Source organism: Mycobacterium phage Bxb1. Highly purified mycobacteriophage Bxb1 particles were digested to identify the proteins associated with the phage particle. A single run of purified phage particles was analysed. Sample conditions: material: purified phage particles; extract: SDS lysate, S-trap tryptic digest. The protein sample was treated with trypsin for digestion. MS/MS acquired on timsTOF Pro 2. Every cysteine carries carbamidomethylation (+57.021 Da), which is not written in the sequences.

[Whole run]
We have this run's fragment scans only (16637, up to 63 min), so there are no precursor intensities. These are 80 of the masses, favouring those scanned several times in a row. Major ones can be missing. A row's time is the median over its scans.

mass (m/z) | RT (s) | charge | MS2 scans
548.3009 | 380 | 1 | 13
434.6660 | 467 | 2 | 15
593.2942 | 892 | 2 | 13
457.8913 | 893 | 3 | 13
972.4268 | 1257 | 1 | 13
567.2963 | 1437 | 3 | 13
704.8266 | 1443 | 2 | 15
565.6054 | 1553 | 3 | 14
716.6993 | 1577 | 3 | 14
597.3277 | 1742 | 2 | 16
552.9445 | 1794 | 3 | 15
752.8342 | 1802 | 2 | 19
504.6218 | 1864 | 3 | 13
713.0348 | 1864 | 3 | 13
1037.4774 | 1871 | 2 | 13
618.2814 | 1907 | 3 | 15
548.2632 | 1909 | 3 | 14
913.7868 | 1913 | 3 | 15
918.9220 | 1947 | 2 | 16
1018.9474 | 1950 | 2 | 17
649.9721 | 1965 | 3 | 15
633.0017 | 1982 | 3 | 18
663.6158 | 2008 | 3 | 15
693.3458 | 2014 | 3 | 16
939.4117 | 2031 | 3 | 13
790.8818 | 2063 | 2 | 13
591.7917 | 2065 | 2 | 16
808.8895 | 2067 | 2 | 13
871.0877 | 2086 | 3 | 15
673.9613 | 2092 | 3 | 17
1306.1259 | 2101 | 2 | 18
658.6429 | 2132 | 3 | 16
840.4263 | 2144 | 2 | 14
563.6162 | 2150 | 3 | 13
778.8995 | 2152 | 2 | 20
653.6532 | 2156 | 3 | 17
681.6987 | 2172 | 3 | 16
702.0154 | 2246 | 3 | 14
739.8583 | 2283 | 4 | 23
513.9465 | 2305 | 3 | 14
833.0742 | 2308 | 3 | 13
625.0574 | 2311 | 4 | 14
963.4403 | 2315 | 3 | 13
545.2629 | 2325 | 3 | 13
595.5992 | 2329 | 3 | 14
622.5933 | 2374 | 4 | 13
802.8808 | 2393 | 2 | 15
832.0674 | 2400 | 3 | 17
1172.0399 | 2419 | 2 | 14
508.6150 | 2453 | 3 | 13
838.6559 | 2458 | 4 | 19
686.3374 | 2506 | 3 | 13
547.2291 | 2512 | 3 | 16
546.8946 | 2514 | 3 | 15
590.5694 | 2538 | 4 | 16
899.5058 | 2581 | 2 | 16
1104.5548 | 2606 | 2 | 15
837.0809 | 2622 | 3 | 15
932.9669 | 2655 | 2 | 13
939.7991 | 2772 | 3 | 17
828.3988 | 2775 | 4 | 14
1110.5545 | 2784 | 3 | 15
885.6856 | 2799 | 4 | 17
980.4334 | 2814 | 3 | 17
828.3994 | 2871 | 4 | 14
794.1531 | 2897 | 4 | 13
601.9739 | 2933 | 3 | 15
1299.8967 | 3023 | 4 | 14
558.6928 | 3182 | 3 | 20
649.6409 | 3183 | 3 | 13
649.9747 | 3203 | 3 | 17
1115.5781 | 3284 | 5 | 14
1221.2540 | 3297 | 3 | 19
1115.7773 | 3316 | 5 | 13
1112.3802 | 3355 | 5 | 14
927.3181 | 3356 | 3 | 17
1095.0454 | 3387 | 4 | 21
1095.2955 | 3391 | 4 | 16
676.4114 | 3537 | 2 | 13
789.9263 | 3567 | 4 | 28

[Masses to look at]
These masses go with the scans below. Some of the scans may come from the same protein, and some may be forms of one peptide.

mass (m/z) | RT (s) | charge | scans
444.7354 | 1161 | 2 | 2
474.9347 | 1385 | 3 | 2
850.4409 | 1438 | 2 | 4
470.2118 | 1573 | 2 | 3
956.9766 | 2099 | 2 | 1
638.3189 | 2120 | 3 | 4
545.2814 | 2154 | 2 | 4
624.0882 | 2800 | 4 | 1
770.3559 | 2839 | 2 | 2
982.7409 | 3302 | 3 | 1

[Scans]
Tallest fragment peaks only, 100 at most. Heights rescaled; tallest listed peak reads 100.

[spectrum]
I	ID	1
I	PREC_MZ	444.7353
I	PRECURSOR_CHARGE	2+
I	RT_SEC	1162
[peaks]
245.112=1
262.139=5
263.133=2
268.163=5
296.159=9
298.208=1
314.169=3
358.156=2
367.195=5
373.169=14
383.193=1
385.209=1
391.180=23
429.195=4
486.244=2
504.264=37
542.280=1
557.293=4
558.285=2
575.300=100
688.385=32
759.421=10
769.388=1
Proposed peptides: {"EAIALEDK": "high, 99%"}
Explained peaks:
262.139  y2
391.180  y3
504.264  y4
575.300  y5
688.385  y6
759.421  y7
314.169  b3
385.209  b4
245.112  y2-NH3
373.169  y3-H2O
557.293  y5-H2O
296.159  b3-H2O
367.195  b4-H2O
298.208  IAL internal
429.195  ALED internal

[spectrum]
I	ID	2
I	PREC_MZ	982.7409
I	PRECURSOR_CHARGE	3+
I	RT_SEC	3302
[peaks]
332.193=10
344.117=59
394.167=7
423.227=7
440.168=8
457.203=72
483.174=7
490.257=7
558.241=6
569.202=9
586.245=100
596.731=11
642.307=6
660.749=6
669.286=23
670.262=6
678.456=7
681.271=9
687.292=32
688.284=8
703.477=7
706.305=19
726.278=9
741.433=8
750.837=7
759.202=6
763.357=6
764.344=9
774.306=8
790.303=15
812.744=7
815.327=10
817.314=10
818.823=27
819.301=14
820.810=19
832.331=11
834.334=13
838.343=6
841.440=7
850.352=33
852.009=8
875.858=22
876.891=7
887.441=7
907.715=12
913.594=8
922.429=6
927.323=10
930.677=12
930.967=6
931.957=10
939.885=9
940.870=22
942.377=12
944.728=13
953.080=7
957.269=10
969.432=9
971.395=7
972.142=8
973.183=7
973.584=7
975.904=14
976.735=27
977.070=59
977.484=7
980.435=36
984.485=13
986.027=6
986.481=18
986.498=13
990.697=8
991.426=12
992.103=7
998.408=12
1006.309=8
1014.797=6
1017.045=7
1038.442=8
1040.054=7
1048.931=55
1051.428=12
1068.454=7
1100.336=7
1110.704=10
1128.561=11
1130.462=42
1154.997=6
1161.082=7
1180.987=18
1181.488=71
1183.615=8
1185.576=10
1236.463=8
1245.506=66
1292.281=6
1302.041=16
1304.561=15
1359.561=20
Proposed peptides: {"NNDLETYFAEIGGAMEQWHTGCDCK": "fairly high, 90%"}
Explained peaks:
660.749  y10++
726.278  y11++
790.303  y13++
818.823  y14++
939.885  y16++
1048.931  y18++
1130.462  y19++
1180.987  y20++
1245.506  y21++
1302.041  y22++
1359.561  y23++
944.728  y24+++
344.117  b3
457.203  b4
586.245  b5
687.292  b6
850.352  b7
1068.454  b9
669.286  b6-H2O
670.262  b6-NH3
1051.428  b9-NH3
976.735  p-H2O+++
977.070  p-NH3+++

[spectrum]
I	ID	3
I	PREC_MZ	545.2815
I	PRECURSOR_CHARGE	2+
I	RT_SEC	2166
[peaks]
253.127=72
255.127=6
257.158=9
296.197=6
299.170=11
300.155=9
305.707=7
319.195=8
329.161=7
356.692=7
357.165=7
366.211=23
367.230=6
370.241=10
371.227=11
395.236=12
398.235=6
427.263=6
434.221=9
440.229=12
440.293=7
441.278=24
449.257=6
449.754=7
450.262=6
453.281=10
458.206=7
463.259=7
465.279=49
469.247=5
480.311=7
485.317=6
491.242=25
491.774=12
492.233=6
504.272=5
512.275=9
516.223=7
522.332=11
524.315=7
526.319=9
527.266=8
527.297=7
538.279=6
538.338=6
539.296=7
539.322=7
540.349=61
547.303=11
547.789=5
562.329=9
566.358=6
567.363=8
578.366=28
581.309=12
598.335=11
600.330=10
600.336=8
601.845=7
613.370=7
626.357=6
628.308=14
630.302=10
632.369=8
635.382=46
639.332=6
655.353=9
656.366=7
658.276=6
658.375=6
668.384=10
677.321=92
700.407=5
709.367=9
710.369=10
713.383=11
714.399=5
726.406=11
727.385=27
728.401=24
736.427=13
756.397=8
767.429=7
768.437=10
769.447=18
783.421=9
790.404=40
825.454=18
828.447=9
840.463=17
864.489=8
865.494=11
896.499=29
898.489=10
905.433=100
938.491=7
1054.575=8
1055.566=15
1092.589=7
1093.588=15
Proposed peptides: {"ALDLWGDATK": "high, 99%"}
Explained peaks:
319.195  y3
434.221  y4
491.242  y5
677.321  y6
790.404  y7
905.433  y8
300.155  b3
581.309  b5-H2O

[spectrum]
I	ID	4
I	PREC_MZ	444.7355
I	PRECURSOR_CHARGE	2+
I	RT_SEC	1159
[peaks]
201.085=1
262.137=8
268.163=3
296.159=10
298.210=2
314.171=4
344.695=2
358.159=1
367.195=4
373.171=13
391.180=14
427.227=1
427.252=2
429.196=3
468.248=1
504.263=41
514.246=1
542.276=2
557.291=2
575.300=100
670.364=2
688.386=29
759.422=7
The same precursor as scan 1 and at about the same time. Recurring here: scan 1's b3, y2, y3, y4, y5, y6 and y7.
Proposed peptides: {"EAIALEDK": "high, 99%"}
Explained peaks:
262.137  y2
391.180  y3
504.263  y4
575.300  y5
688.386  y6
344.695  y6++
759.422  y7
201.085  b2
314.171  b3
373.171  y3-H2O
557.291  y5-H2O
296.159  b3-H2O
367.195  b4-H2O
298.210  IAL internal
358.159  LED internal
427.252  IALE internal
429.196  ALED internal

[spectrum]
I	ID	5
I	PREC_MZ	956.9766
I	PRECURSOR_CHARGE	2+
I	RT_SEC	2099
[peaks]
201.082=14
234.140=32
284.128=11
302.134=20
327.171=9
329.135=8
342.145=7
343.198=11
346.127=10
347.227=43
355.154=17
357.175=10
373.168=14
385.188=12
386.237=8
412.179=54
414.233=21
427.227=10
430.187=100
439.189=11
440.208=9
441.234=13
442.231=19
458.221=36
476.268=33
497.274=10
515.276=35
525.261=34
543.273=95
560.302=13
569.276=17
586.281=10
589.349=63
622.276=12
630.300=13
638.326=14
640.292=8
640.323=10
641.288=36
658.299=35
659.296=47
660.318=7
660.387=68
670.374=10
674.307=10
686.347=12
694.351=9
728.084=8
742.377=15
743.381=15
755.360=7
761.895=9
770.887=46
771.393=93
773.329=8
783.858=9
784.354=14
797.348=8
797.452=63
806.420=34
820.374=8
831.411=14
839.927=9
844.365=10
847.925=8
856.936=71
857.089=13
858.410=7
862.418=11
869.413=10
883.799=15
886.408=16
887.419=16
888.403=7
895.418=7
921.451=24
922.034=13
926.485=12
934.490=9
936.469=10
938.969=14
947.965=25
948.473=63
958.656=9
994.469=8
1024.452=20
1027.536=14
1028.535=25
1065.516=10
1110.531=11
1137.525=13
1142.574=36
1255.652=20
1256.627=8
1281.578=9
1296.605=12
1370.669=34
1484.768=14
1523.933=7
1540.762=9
Proposed peptides: {"AETAGIDLDTEHALELSK": "high, 99%"}
Explained peaks:
234.140  y2
347.227  y3
476.268  y4
589.349  y5
660.387  y6
797.452  y7
926.485  y8
1027.536  y9
1142.574  y10
1255.652  y11
1370.669  y12
742.377  y13++
1540.762  y14
770.887  y14++
806.420  y15++
856.936  y16++
921.451  y17++
201.082  b2
302.134  b3
373.168  b4
430.187  b5
543.273  b6
658.299  b7
771.393  b8
886.408  b9
783.858  b15++
761.895  y14-H2O++
847.925  y16-H2O++
284.128  b3-H2O
355.154  b4-H2O
412.179  b5-H2O
525.261  b6-H2O
640.292  b7-H2O
831.411  b16-H2O++
515.276  a6
630.300  a7
858.410  a9
947.965  p-H2O++
948.473  p-NH3++
343.198  TAGI internal
357.175  AGID internal
439.189  TEHA internal
784.354  b15++ iso1
887.419  b9 iso1

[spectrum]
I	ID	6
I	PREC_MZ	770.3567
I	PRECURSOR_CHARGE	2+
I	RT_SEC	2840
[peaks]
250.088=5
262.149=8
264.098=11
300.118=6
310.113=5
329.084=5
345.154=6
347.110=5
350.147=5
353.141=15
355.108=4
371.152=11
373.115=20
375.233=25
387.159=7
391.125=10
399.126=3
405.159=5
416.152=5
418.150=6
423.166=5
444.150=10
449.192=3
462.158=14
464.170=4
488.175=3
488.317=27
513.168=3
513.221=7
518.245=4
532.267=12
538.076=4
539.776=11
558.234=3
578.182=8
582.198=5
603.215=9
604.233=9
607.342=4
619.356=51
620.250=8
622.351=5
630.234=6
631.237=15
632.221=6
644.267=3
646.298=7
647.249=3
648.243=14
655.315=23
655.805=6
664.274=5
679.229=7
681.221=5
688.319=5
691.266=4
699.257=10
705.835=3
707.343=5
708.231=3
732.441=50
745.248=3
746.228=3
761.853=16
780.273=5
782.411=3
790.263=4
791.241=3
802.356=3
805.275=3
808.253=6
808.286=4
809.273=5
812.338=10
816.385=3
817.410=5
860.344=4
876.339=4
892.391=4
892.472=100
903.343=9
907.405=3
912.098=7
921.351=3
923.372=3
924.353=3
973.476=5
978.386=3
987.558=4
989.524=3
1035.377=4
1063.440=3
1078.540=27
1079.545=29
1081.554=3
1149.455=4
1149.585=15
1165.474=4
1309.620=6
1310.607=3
Proposed peptides: {"ETCAWCLMLISR": "high, 99%"}
Explained peaks:
262.149  y2
375.233  y3
488.317  y4
619.356  y5
732.441  y6
892.472  y7
1078.540  y8
539.776  y8++
1149.585  y9
1309.620  y10
655.315  y10++
705.835  y11++
391.125  b3
462.158  b4
648.243  b5
921.351  b7
1165.474  b9
646.298  y10-H2O++
373.115  b3-H2O
444.150  b4-H2O
630.234  b5-H2O
790.263  b6-H2O
903.343  b7-H2O
620.250  a5
761.853  p-NH3++
405.159  CLM internal
418.150  CAW internal
518.245  CLML internal
578.182  CAWC internal
1079.545  y8 iso1

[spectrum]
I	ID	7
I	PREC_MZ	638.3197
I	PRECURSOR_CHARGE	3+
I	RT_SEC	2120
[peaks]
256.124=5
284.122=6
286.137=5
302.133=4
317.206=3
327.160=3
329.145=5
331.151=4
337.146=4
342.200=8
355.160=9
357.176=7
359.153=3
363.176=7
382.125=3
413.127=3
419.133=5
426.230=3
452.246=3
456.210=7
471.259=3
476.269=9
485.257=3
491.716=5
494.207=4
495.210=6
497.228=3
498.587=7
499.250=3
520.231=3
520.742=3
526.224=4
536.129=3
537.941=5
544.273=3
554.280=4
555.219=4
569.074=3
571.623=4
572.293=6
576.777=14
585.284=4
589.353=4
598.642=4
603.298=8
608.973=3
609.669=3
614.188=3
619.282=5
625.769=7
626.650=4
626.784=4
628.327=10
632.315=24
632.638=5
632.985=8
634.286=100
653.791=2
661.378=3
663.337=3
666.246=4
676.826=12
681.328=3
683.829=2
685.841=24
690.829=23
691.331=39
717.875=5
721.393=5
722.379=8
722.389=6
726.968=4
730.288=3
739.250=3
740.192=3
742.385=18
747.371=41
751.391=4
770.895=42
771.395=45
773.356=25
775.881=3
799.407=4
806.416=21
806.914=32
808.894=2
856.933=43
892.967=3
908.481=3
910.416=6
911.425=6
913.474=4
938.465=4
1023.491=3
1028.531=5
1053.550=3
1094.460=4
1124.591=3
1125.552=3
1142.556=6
The same neutral mass as scan 5, at another charge and at about the same time. Recurring here: that scan's b8, y4, y5, y10, y13++, y14++, y15++ and y16++.
Proposed peptides: {"AETAGIDLDTEHALELSK": "high, 99%"}
Explained peaks:
476.269  y4
589.353  y5
1142.556  y10
628.327  y11++
685.841  y12++
742.385  y13++
770.895  y14++
806.416  y15++
537.941  y15+++
856.933  y16++
571.623  y16+++
302.133  b3
771.395  b8
908.481  y8-H2O
1125.552  y10-NH3
676.826  y12-H2O++
284.122  b3-H2O
355.160  b4-H2O
653.791  b13-H2O++
632.315  p-H2O+++
632.638  p-NH3+++
286.137  GID internal
342.200  IDL internal
357.176  AGID internal
359.153  ETAG internal
806.914  y15++ iso1

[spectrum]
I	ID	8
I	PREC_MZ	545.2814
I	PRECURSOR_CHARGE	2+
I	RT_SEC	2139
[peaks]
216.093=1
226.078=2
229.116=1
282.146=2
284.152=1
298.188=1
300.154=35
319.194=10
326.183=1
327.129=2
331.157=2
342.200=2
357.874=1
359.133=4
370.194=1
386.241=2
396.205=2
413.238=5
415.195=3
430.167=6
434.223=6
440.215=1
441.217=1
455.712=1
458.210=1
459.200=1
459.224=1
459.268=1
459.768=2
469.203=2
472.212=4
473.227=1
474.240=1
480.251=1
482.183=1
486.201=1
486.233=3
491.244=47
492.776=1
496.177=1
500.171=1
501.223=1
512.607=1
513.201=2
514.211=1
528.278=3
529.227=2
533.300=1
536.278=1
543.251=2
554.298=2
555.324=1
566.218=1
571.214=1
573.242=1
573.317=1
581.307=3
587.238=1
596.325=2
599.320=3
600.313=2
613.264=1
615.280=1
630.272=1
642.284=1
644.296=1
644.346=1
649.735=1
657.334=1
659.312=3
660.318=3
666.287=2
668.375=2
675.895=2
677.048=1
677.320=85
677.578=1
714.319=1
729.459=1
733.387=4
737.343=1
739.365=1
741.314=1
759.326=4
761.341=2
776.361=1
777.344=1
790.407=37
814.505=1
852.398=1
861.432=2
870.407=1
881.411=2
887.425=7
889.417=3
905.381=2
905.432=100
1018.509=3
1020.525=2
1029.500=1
The same precursor as scan 3 and at about the same time. Shared peaks include that scan's b3, y3, y4, y5, y6, y7 and y8.
Proposed peptides: {"ALDLWGDATK": "high, 99%"}
Explained peaks:
319.194  y3
434.223  y4
491.244  y5
677.320  y6
790.407  y7
905.432  y8
1018.509  y9
300.154  b3
413.238  b4
599.320  b5
659.312  y6-H2O
887.425  y8-H2O
282.146  b3-H2O
581.307  b5-H2O
536.278  p-H2O++
229.116  LD internal
342.200  LDL internal
359.133  WGD internal
415.195  DLW internal
430.167  WGDA internal
528.278  LDLW internal

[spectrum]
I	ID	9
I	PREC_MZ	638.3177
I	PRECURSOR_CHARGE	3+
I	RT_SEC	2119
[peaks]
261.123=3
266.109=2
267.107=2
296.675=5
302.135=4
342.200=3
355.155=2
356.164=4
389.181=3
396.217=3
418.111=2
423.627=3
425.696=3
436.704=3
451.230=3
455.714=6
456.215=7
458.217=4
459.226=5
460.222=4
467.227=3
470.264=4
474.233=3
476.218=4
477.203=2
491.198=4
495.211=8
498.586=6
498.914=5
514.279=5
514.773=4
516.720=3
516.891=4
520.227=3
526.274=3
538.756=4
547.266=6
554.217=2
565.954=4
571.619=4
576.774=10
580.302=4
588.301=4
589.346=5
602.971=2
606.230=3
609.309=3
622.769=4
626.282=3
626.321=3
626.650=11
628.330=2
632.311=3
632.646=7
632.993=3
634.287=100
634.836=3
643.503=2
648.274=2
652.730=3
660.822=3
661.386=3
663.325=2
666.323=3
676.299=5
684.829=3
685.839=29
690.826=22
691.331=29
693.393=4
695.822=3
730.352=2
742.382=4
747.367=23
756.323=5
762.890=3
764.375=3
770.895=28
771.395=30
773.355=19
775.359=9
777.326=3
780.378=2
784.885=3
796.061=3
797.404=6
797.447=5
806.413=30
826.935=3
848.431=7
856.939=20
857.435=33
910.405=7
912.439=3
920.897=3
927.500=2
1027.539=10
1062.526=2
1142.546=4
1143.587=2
The same precursor as scan 7 and at about the same time. The peaks in common include that scan's b8, y5, y11++, y12++, y13++, y14++, y15++ and y16++.
Proposed peptides: {"AETAGIDLDTEHALELSK": "high, 99%"}
Explained peaks:
589.346  y5
797.447  y7
1027.539  y9
514.279  y9++
628.330  y11++
685.839  y12++
742.382  y13++
770.895  y14++
806.413  y15++
856.939  y16++
302.135  b3
771.395  b8
797.404  y15-H2O++
848.431  y16-NH3++
912.439  y17-H2O++
355.155  b4-H2O
632.311  p-H2O+++
632.646  p-NH3+++
342.200  IDL internal
451.230  EHAL internal
857.435  y16++ iso1

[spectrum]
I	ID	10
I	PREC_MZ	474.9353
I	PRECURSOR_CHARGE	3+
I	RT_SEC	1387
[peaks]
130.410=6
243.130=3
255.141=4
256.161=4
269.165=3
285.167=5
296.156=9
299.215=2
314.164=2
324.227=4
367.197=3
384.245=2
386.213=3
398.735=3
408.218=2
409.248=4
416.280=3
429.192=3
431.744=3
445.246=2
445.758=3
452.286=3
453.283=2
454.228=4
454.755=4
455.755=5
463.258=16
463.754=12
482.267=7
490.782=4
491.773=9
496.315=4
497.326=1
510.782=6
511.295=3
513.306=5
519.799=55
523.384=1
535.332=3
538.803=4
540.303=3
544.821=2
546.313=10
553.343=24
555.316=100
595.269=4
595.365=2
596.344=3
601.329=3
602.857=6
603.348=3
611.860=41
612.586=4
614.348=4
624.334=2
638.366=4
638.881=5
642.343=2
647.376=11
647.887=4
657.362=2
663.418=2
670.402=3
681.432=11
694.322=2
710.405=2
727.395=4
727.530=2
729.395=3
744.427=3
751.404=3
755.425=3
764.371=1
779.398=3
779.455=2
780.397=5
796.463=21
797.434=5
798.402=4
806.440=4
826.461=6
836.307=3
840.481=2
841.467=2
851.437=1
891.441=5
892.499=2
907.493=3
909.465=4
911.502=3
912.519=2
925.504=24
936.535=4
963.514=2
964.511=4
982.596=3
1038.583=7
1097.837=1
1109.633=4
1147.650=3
Relative to scan 4, the neutral mass is about 534.33 Da heavier. Moved by the same mass, divided by the ion's charge: that scan's y2 to 796.463 (y7 here), y3 to 925.504 (y8 here), y4 to 1038.583 (y9 here), y5 to 1109.633 (y10 here), y6++ to 611.860 (y11++ here).
Proposed peptides: {"EAIALEDKGLVHK": "high, 99%"}
Explained peaks:
496.315  y4
553.343  y5
681.432  y6
796.463  y7
398.735  y7++
925.504  y8
463.258  y8++
1038.583  y9
519.799  y9++
1109.633  y10
555.316  y10++
611.860  y11++
647.376  y12++
907.493  y8-H2O
546.313  y10-H2O++
602.857  y11-H2O++
603.348  y11-NH3++
638.366  y12-H2O++
296.156  b3-H2O
367.197  b4-H2O
909.465  b9-H2O
429.192  ALED internal

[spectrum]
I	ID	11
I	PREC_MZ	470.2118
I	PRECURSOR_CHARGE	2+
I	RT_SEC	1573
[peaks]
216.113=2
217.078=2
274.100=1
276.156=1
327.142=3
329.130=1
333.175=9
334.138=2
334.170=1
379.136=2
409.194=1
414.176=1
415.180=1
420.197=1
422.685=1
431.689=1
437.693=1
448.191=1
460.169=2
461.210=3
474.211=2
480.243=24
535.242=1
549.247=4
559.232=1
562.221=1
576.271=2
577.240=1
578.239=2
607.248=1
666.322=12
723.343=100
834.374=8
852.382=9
Proposed peptides: {"SEGWFGEK": "high, 99%"}
Explained peaks:
276.156  y2
333.175  y3
480.243  y4
666.322  y5
723.343  y6
852.382  y7
217.078  b2
274.100  b3
607.248  b5
834.374  y7-H2O
461.210  p-H2O++
334.138  FGE internal

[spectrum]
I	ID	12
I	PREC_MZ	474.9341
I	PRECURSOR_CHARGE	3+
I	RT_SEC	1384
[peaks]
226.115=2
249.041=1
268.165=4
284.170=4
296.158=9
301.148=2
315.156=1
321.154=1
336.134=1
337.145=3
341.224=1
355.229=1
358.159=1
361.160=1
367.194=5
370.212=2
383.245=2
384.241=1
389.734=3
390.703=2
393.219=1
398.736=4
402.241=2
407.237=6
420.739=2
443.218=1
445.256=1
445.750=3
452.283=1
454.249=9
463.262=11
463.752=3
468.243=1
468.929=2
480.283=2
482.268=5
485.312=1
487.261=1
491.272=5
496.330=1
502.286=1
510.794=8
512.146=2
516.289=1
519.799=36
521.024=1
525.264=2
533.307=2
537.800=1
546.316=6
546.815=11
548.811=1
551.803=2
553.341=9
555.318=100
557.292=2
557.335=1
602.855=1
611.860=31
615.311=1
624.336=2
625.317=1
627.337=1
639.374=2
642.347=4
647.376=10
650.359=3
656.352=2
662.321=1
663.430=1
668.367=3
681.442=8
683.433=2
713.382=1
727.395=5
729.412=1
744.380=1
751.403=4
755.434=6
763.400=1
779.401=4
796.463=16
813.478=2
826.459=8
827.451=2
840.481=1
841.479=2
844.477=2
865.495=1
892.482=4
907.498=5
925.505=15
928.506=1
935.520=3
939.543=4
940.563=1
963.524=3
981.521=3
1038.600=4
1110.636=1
Same precursor as scan 10 and at about the same time. Shared peaks include scan 10's y7++, y8, y8++, y9, y9++, y10++, y11++ and y12++.
Proposed peptides: {"EAIALEDKGLVHK": "high, 99%"}
Explained peaks:
284.170  y2
383.245  y3
496.330  y4
553.341  y5
681.442  y6
341.224  y6++
796.463  y7
398.736  y7++
925.505  y8
463.262  y8++
1038.600  y9
519.799  y9++
555.318  y10++
611.860  y11++
647.376  y12++
627.337  b6
389.734  y7-H2O++
907.498  y8-H2O
454.249  y8-H2O++
510.794  y9-H2O++
546.316  y10-H2O++
546.815  y10-NH3++
602.855  y11-H2O++
296.158  b3-H2O
367.194  b4-H2O
480.283  b5-H2O
468.929  p-H2O+++
301.148  DKG internal
358.159  LED internal
407.237  GLVH internal

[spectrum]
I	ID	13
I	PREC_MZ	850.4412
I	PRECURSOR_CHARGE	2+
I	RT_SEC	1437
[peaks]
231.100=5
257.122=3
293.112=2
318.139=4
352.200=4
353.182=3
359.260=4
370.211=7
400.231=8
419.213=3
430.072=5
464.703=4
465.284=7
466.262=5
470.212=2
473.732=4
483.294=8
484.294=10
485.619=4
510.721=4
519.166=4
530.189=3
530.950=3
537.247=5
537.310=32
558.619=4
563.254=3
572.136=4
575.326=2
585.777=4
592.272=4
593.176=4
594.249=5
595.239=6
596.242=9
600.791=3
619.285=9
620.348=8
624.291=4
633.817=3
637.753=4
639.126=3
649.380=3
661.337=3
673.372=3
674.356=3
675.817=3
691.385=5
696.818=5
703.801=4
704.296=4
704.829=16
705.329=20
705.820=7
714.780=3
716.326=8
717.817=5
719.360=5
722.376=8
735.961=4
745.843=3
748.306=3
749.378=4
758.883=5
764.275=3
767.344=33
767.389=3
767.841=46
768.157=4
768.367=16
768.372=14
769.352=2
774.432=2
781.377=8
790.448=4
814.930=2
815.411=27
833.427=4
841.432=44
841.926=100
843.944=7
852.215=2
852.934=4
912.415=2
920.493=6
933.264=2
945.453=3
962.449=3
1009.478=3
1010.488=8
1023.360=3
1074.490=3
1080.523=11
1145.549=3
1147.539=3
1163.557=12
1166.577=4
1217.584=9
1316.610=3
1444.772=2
Proposed peptides: {"QQIIHAVEEDPAPPR": "high, 99%"}
Explained peaks:
537.310  y5
781.377  y7
1009.478  y9
1080.523  y10
1217.584  y11
722.376  y13++
257.122  b2
370.211  b3
483.294  b4
620.348  b5
691.385  b6
790.448  b7
1163.557  b10
600.791  y11-NH3++
352.200  b3-H2O
353.182  b3-NH3
465.284  b4-H2O
466.262  b4-NH3
673.372  b6-H2O
674.356  b6-NH3
1145.549  b10-H2O
841.432  p-H2O++
841.926  p-NH3++

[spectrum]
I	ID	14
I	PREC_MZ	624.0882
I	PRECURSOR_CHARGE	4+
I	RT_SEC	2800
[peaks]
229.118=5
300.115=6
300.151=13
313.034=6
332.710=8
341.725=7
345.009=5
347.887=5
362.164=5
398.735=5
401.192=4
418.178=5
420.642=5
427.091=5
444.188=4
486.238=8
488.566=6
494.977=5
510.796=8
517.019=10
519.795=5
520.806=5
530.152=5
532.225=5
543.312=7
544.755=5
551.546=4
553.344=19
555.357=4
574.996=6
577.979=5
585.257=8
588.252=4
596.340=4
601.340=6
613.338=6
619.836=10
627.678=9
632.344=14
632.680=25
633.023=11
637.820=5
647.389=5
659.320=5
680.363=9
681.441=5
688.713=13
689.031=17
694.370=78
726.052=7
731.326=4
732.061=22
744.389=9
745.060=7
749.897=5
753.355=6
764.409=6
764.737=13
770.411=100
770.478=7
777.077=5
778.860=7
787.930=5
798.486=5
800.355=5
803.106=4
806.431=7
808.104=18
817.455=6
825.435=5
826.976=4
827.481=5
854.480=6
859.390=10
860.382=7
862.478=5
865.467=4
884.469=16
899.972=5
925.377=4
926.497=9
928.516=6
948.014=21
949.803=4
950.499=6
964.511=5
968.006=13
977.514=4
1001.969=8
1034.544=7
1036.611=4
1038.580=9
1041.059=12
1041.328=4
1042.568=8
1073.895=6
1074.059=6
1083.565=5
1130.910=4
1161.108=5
Relative to scan 10, this peptide measures about 1070.54 Da heavier. Recurring here: that scan's y5, y6, y7++, y9, y9++ and y12++.
Proposed peptides: {"ALDLWGDATKEAIALEDKGLVHK": "high, 99%"}
Explained peaks:
553.344  y5
681.441  y6
398.735  y7++
1038.580  y9
519.795  y9++
647.389  y12++
574.996  y16+++
613.338  y17+++
948.014  y18++
632.344  y18+++
1041.059  y19++
694.370  y19+++
732.061  y20+++
770.411  y21+++
808.104  y22+++
300.151  b3
332.710  y6-NH3++
510.796  y9-H2O++
817.455  y15-H2O++
753.355  b7-H2O
619.836  p-NH3++++
229.118  LD internal
632.680  y18+++ iso1

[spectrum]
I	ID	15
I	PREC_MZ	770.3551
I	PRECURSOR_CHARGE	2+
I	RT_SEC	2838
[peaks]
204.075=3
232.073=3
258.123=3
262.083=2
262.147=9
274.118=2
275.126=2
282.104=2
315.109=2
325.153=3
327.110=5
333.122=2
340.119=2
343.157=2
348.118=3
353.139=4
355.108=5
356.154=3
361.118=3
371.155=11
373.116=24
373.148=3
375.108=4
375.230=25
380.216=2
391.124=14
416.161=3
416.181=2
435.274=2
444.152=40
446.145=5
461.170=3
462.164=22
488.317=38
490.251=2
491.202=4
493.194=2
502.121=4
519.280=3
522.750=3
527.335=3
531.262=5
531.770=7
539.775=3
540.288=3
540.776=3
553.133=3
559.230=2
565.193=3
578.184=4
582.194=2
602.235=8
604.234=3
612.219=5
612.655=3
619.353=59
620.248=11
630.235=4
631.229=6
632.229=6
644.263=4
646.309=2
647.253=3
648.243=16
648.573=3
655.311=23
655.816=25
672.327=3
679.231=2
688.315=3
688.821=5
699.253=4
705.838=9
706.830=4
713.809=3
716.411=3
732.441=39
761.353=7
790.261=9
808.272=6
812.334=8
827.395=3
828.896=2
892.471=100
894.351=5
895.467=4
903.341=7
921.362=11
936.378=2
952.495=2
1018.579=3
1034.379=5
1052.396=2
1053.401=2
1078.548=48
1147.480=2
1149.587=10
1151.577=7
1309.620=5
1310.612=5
Same precursor as scan 6 and at about the same time. The peaks in common include that scan's y6, y7, y8, y8++, y9, y10, y10++ and y11++.
Proposed peptides: {"ETCAWCLMLISR": "high, 99%"}
Explained peaks:
262.147  y2
375.230  y3
488.317  y4
619.353  y5
732.441  y6
892.471  y7
1078.548  y8
539.775  y8++
1149.587  y9
1309.620  y10
655.311  y10++
705.838  y11++
391.124  b3
462.164  b4
648.243  b5
808.272  b6
921.362  b7
1052.396  b8
531.262  y8-NH3++
646.309  y10-H2O++
373.116  b3-H2O
444.152  b4-H2O
630.235  b5-H2O
790.261  b6-H2O
903.341  b7-H2O
1034.379  b8-H2O
1147.480  b9-H2O
620.248  a5
761.353  p-H2O++
232.073  CA internal
258.123  AW internal
262.083  TC internal
315.109  TCA-H2O internal
333.122  TCA internal
578.184  CAWC internal
655.816  y10++ iso1
1053.401  b8 iso1
1310.612  y10 iso1

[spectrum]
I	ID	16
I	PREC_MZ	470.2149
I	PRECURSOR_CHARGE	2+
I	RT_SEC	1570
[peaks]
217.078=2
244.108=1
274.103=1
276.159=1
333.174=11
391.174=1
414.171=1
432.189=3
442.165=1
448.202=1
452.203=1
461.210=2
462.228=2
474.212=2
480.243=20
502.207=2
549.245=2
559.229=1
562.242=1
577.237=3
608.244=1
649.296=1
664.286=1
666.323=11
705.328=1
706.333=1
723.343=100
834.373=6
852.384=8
The same precursor as scan 11 and at about the same time. The peaks in common include scan 11's b2, b3, y2, y3, y4, y5, y6 and y7.
Proposed peptides: {"SEGWFGEK": "high, 99%"}
Explained peaks:
276.159  y2
333.174  y3
480.243  y4
666.323  y5
723.343  y6
852.384  y7
217.078  b2
274.103  b3
462.228  y4-H2O
649.296  y5-NH3
705.328  y6-H2O
834.373  y7-H2O
442.165  b4-H2O
461.210  p-H2O++
244.108  GW internal
391.174  GWF internal

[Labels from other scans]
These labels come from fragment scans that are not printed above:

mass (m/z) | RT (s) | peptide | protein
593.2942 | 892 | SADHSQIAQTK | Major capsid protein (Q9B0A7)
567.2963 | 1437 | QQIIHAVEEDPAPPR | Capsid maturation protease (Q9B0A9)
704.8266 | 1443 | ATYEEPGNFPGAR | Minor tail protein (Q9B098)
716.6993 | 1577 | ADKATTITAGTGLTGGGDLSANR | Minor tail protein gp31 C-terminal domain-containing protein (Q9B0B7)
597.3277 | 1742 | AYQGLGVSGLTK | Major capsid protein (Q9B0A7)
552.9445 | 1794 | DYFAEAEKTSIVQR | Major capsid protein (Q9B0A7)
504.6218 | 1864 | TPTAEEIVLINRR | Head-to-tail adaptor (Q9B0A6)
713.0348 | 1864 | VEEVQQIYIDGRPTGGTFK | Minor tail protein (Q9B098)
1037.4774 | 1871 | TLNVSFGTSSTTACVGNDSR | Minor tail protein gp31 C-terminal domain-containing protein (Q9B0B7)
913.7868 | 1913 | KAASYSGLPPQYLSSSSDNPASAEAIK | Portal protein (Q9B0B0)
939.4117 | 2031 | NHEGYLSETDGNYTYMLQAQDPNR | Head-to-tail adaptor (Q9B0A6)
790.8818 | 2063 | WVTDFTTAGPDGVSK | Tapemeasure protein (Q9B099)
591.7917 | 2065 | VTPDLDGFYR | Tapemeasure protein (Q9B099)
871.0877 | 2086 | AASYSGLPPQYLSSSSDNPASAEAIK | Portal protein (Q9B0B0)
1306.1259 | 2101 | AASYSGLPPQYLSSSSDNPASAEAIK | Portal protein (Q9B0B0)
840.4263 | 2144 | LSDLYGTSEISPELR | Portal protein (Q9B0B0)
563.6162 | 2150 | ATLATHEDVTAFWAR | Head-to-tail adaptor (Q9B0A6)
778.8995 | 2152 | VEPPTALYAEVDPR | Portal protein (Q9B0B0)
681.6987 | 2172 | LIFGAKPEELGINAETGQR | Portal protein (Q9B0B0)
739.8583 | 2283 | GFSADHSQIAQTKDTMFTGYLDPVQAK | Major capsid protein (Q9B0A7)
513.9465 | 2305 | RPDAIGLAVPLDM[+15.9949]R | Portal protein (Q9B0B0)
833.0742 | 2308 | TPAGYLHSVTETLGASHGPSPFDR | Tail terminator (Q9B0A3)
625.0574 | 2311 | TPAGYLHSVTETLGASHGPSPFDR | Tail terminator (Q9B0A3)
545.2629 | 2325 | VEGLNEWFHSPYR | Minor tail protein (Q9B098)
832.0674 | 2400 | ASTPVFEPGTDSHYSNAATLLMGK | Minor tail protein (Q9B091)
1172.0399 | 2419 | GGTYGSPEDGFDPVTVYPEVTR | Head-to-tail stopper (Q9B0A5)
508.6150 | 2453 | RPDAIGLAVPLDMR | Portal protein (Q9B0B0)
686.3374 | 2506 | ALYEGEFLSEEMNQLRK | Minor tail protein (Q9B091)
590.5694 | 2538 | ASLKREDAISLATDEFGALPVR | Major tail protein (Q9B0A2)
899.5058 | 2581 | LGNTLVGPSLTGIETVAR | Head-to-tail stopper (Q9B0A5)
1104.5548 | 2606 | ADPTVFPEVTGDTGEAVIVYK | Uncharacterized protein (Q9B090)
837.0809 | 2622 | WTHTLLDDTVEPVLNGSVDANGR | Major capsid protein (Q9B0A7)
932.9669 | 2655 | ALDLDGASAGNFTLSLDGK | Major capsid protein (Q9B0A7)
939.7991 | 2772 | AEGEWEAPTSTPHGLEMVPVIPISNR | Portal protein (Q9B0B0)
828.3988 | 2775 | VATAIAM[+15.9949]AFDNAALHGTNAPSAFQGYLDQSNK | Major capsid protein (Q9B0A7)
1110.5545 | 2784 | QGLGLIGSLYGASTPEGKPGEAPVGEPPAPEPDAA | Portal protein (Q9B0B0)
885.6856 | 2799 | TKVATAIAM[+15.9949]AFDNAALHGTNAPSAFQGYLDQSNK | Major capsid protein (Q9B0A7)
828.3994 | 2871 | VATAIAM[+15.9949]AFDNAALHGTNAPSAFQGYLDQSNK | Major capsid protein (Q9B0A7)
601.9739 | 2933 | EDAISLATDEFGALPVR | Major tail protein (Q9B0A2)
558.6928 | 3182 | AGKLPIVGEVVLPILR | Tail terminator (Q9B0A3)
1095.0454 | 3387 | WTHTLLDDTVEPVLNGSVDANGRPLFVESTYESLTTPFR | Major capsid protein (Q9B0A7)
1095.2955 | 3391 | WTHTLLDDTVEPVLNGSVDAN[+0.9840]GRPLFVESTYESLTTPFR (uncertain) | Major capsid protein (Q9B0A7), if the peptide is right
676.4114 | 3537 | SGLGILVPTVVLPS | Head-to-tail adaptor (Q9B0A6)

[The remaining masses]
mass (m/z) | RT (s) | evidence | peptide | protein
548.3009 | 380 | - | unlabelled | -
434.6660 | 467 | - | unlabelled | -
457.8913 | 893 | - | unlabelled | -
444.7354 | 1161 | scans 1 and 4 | EAIALEDK | Capsid maturation protease (Q9B0A9)
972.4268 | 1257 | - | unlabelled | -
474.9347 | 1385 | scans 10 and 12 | EAIALEDKGLVHK | Capsid maturation protease (Q9B0A9)
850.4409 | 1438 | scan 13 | QQIIHAVEEDPAPPR | Capsid maturation protease (Q9B0A9)
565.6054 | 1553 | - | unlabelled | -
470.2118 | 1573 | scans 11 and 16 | SEGWFGEK | Capsid maturation protease (Q9B0A9)
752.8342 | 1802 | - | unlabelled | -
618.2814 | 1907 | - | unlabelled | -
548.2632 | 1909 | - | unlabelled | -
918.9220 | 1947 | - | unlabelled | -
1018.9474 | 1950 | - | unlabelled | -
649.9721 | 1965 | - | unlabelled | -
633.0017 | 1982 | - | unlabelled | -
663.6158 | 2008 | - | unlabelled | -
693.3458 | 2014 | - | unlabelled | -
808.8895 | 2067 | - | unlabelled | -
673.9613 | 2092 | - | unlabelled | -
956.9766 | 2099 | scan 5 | AETAGIDLDTEHALELSK | Capsid maturation protease (Q9B0A9)
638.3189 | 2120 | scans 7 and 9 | AETAGIDLDTEHALELSK | Capsid maturation protease (Q9B0A9)
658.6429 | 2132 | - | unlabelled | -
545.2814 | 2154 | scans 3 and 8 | ALDLWGDATK | Capsid maturation protease (Q9B0A9)
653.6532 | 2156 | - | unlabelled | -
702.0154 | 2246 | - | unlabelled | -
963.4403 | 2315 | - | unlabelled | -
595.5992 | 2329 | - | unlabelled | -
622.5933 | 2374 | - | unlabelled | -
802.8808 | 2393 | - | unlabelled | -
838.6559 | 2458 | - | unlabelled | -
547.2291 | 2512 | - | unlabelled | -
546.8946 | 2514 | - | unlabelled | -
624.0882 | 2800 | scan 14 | ALDLWGDATKEAIALEDKGLVHK | Capsid maturation protease (Q9B0A9)
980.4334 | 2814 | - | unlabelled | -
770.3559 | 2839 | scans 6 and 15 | ETCAWCLMLISR | Capsid maturation protease (Q9B0A9)
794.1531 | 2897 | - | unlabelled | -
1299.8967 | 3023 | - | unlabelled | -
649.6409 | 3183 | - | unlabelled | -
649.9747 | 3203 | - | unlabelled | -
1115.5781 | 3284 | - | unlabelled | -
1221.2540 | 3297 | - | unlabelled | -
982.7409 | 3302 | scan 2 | NNDLETYFAEIGGAMEQWHTGCDCK | Capsid maturation protease (Q9B0A9)
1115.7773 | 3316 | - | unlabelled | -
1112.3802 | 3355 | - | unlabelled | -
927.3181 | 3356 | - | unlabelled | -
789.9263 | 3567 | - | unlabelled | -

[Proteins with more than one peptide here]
- Scans 1, 2, 3, 4, 5, 6, 7, 8, 9, 10, 11, 12, 13, 14, 15 and 16: 9 peptides of Capsid maturation protease (12, Q9B0A9). These scans cover residues 128-142, 155-166, 173-215, 222-229 and 234-256 of its 294 residues.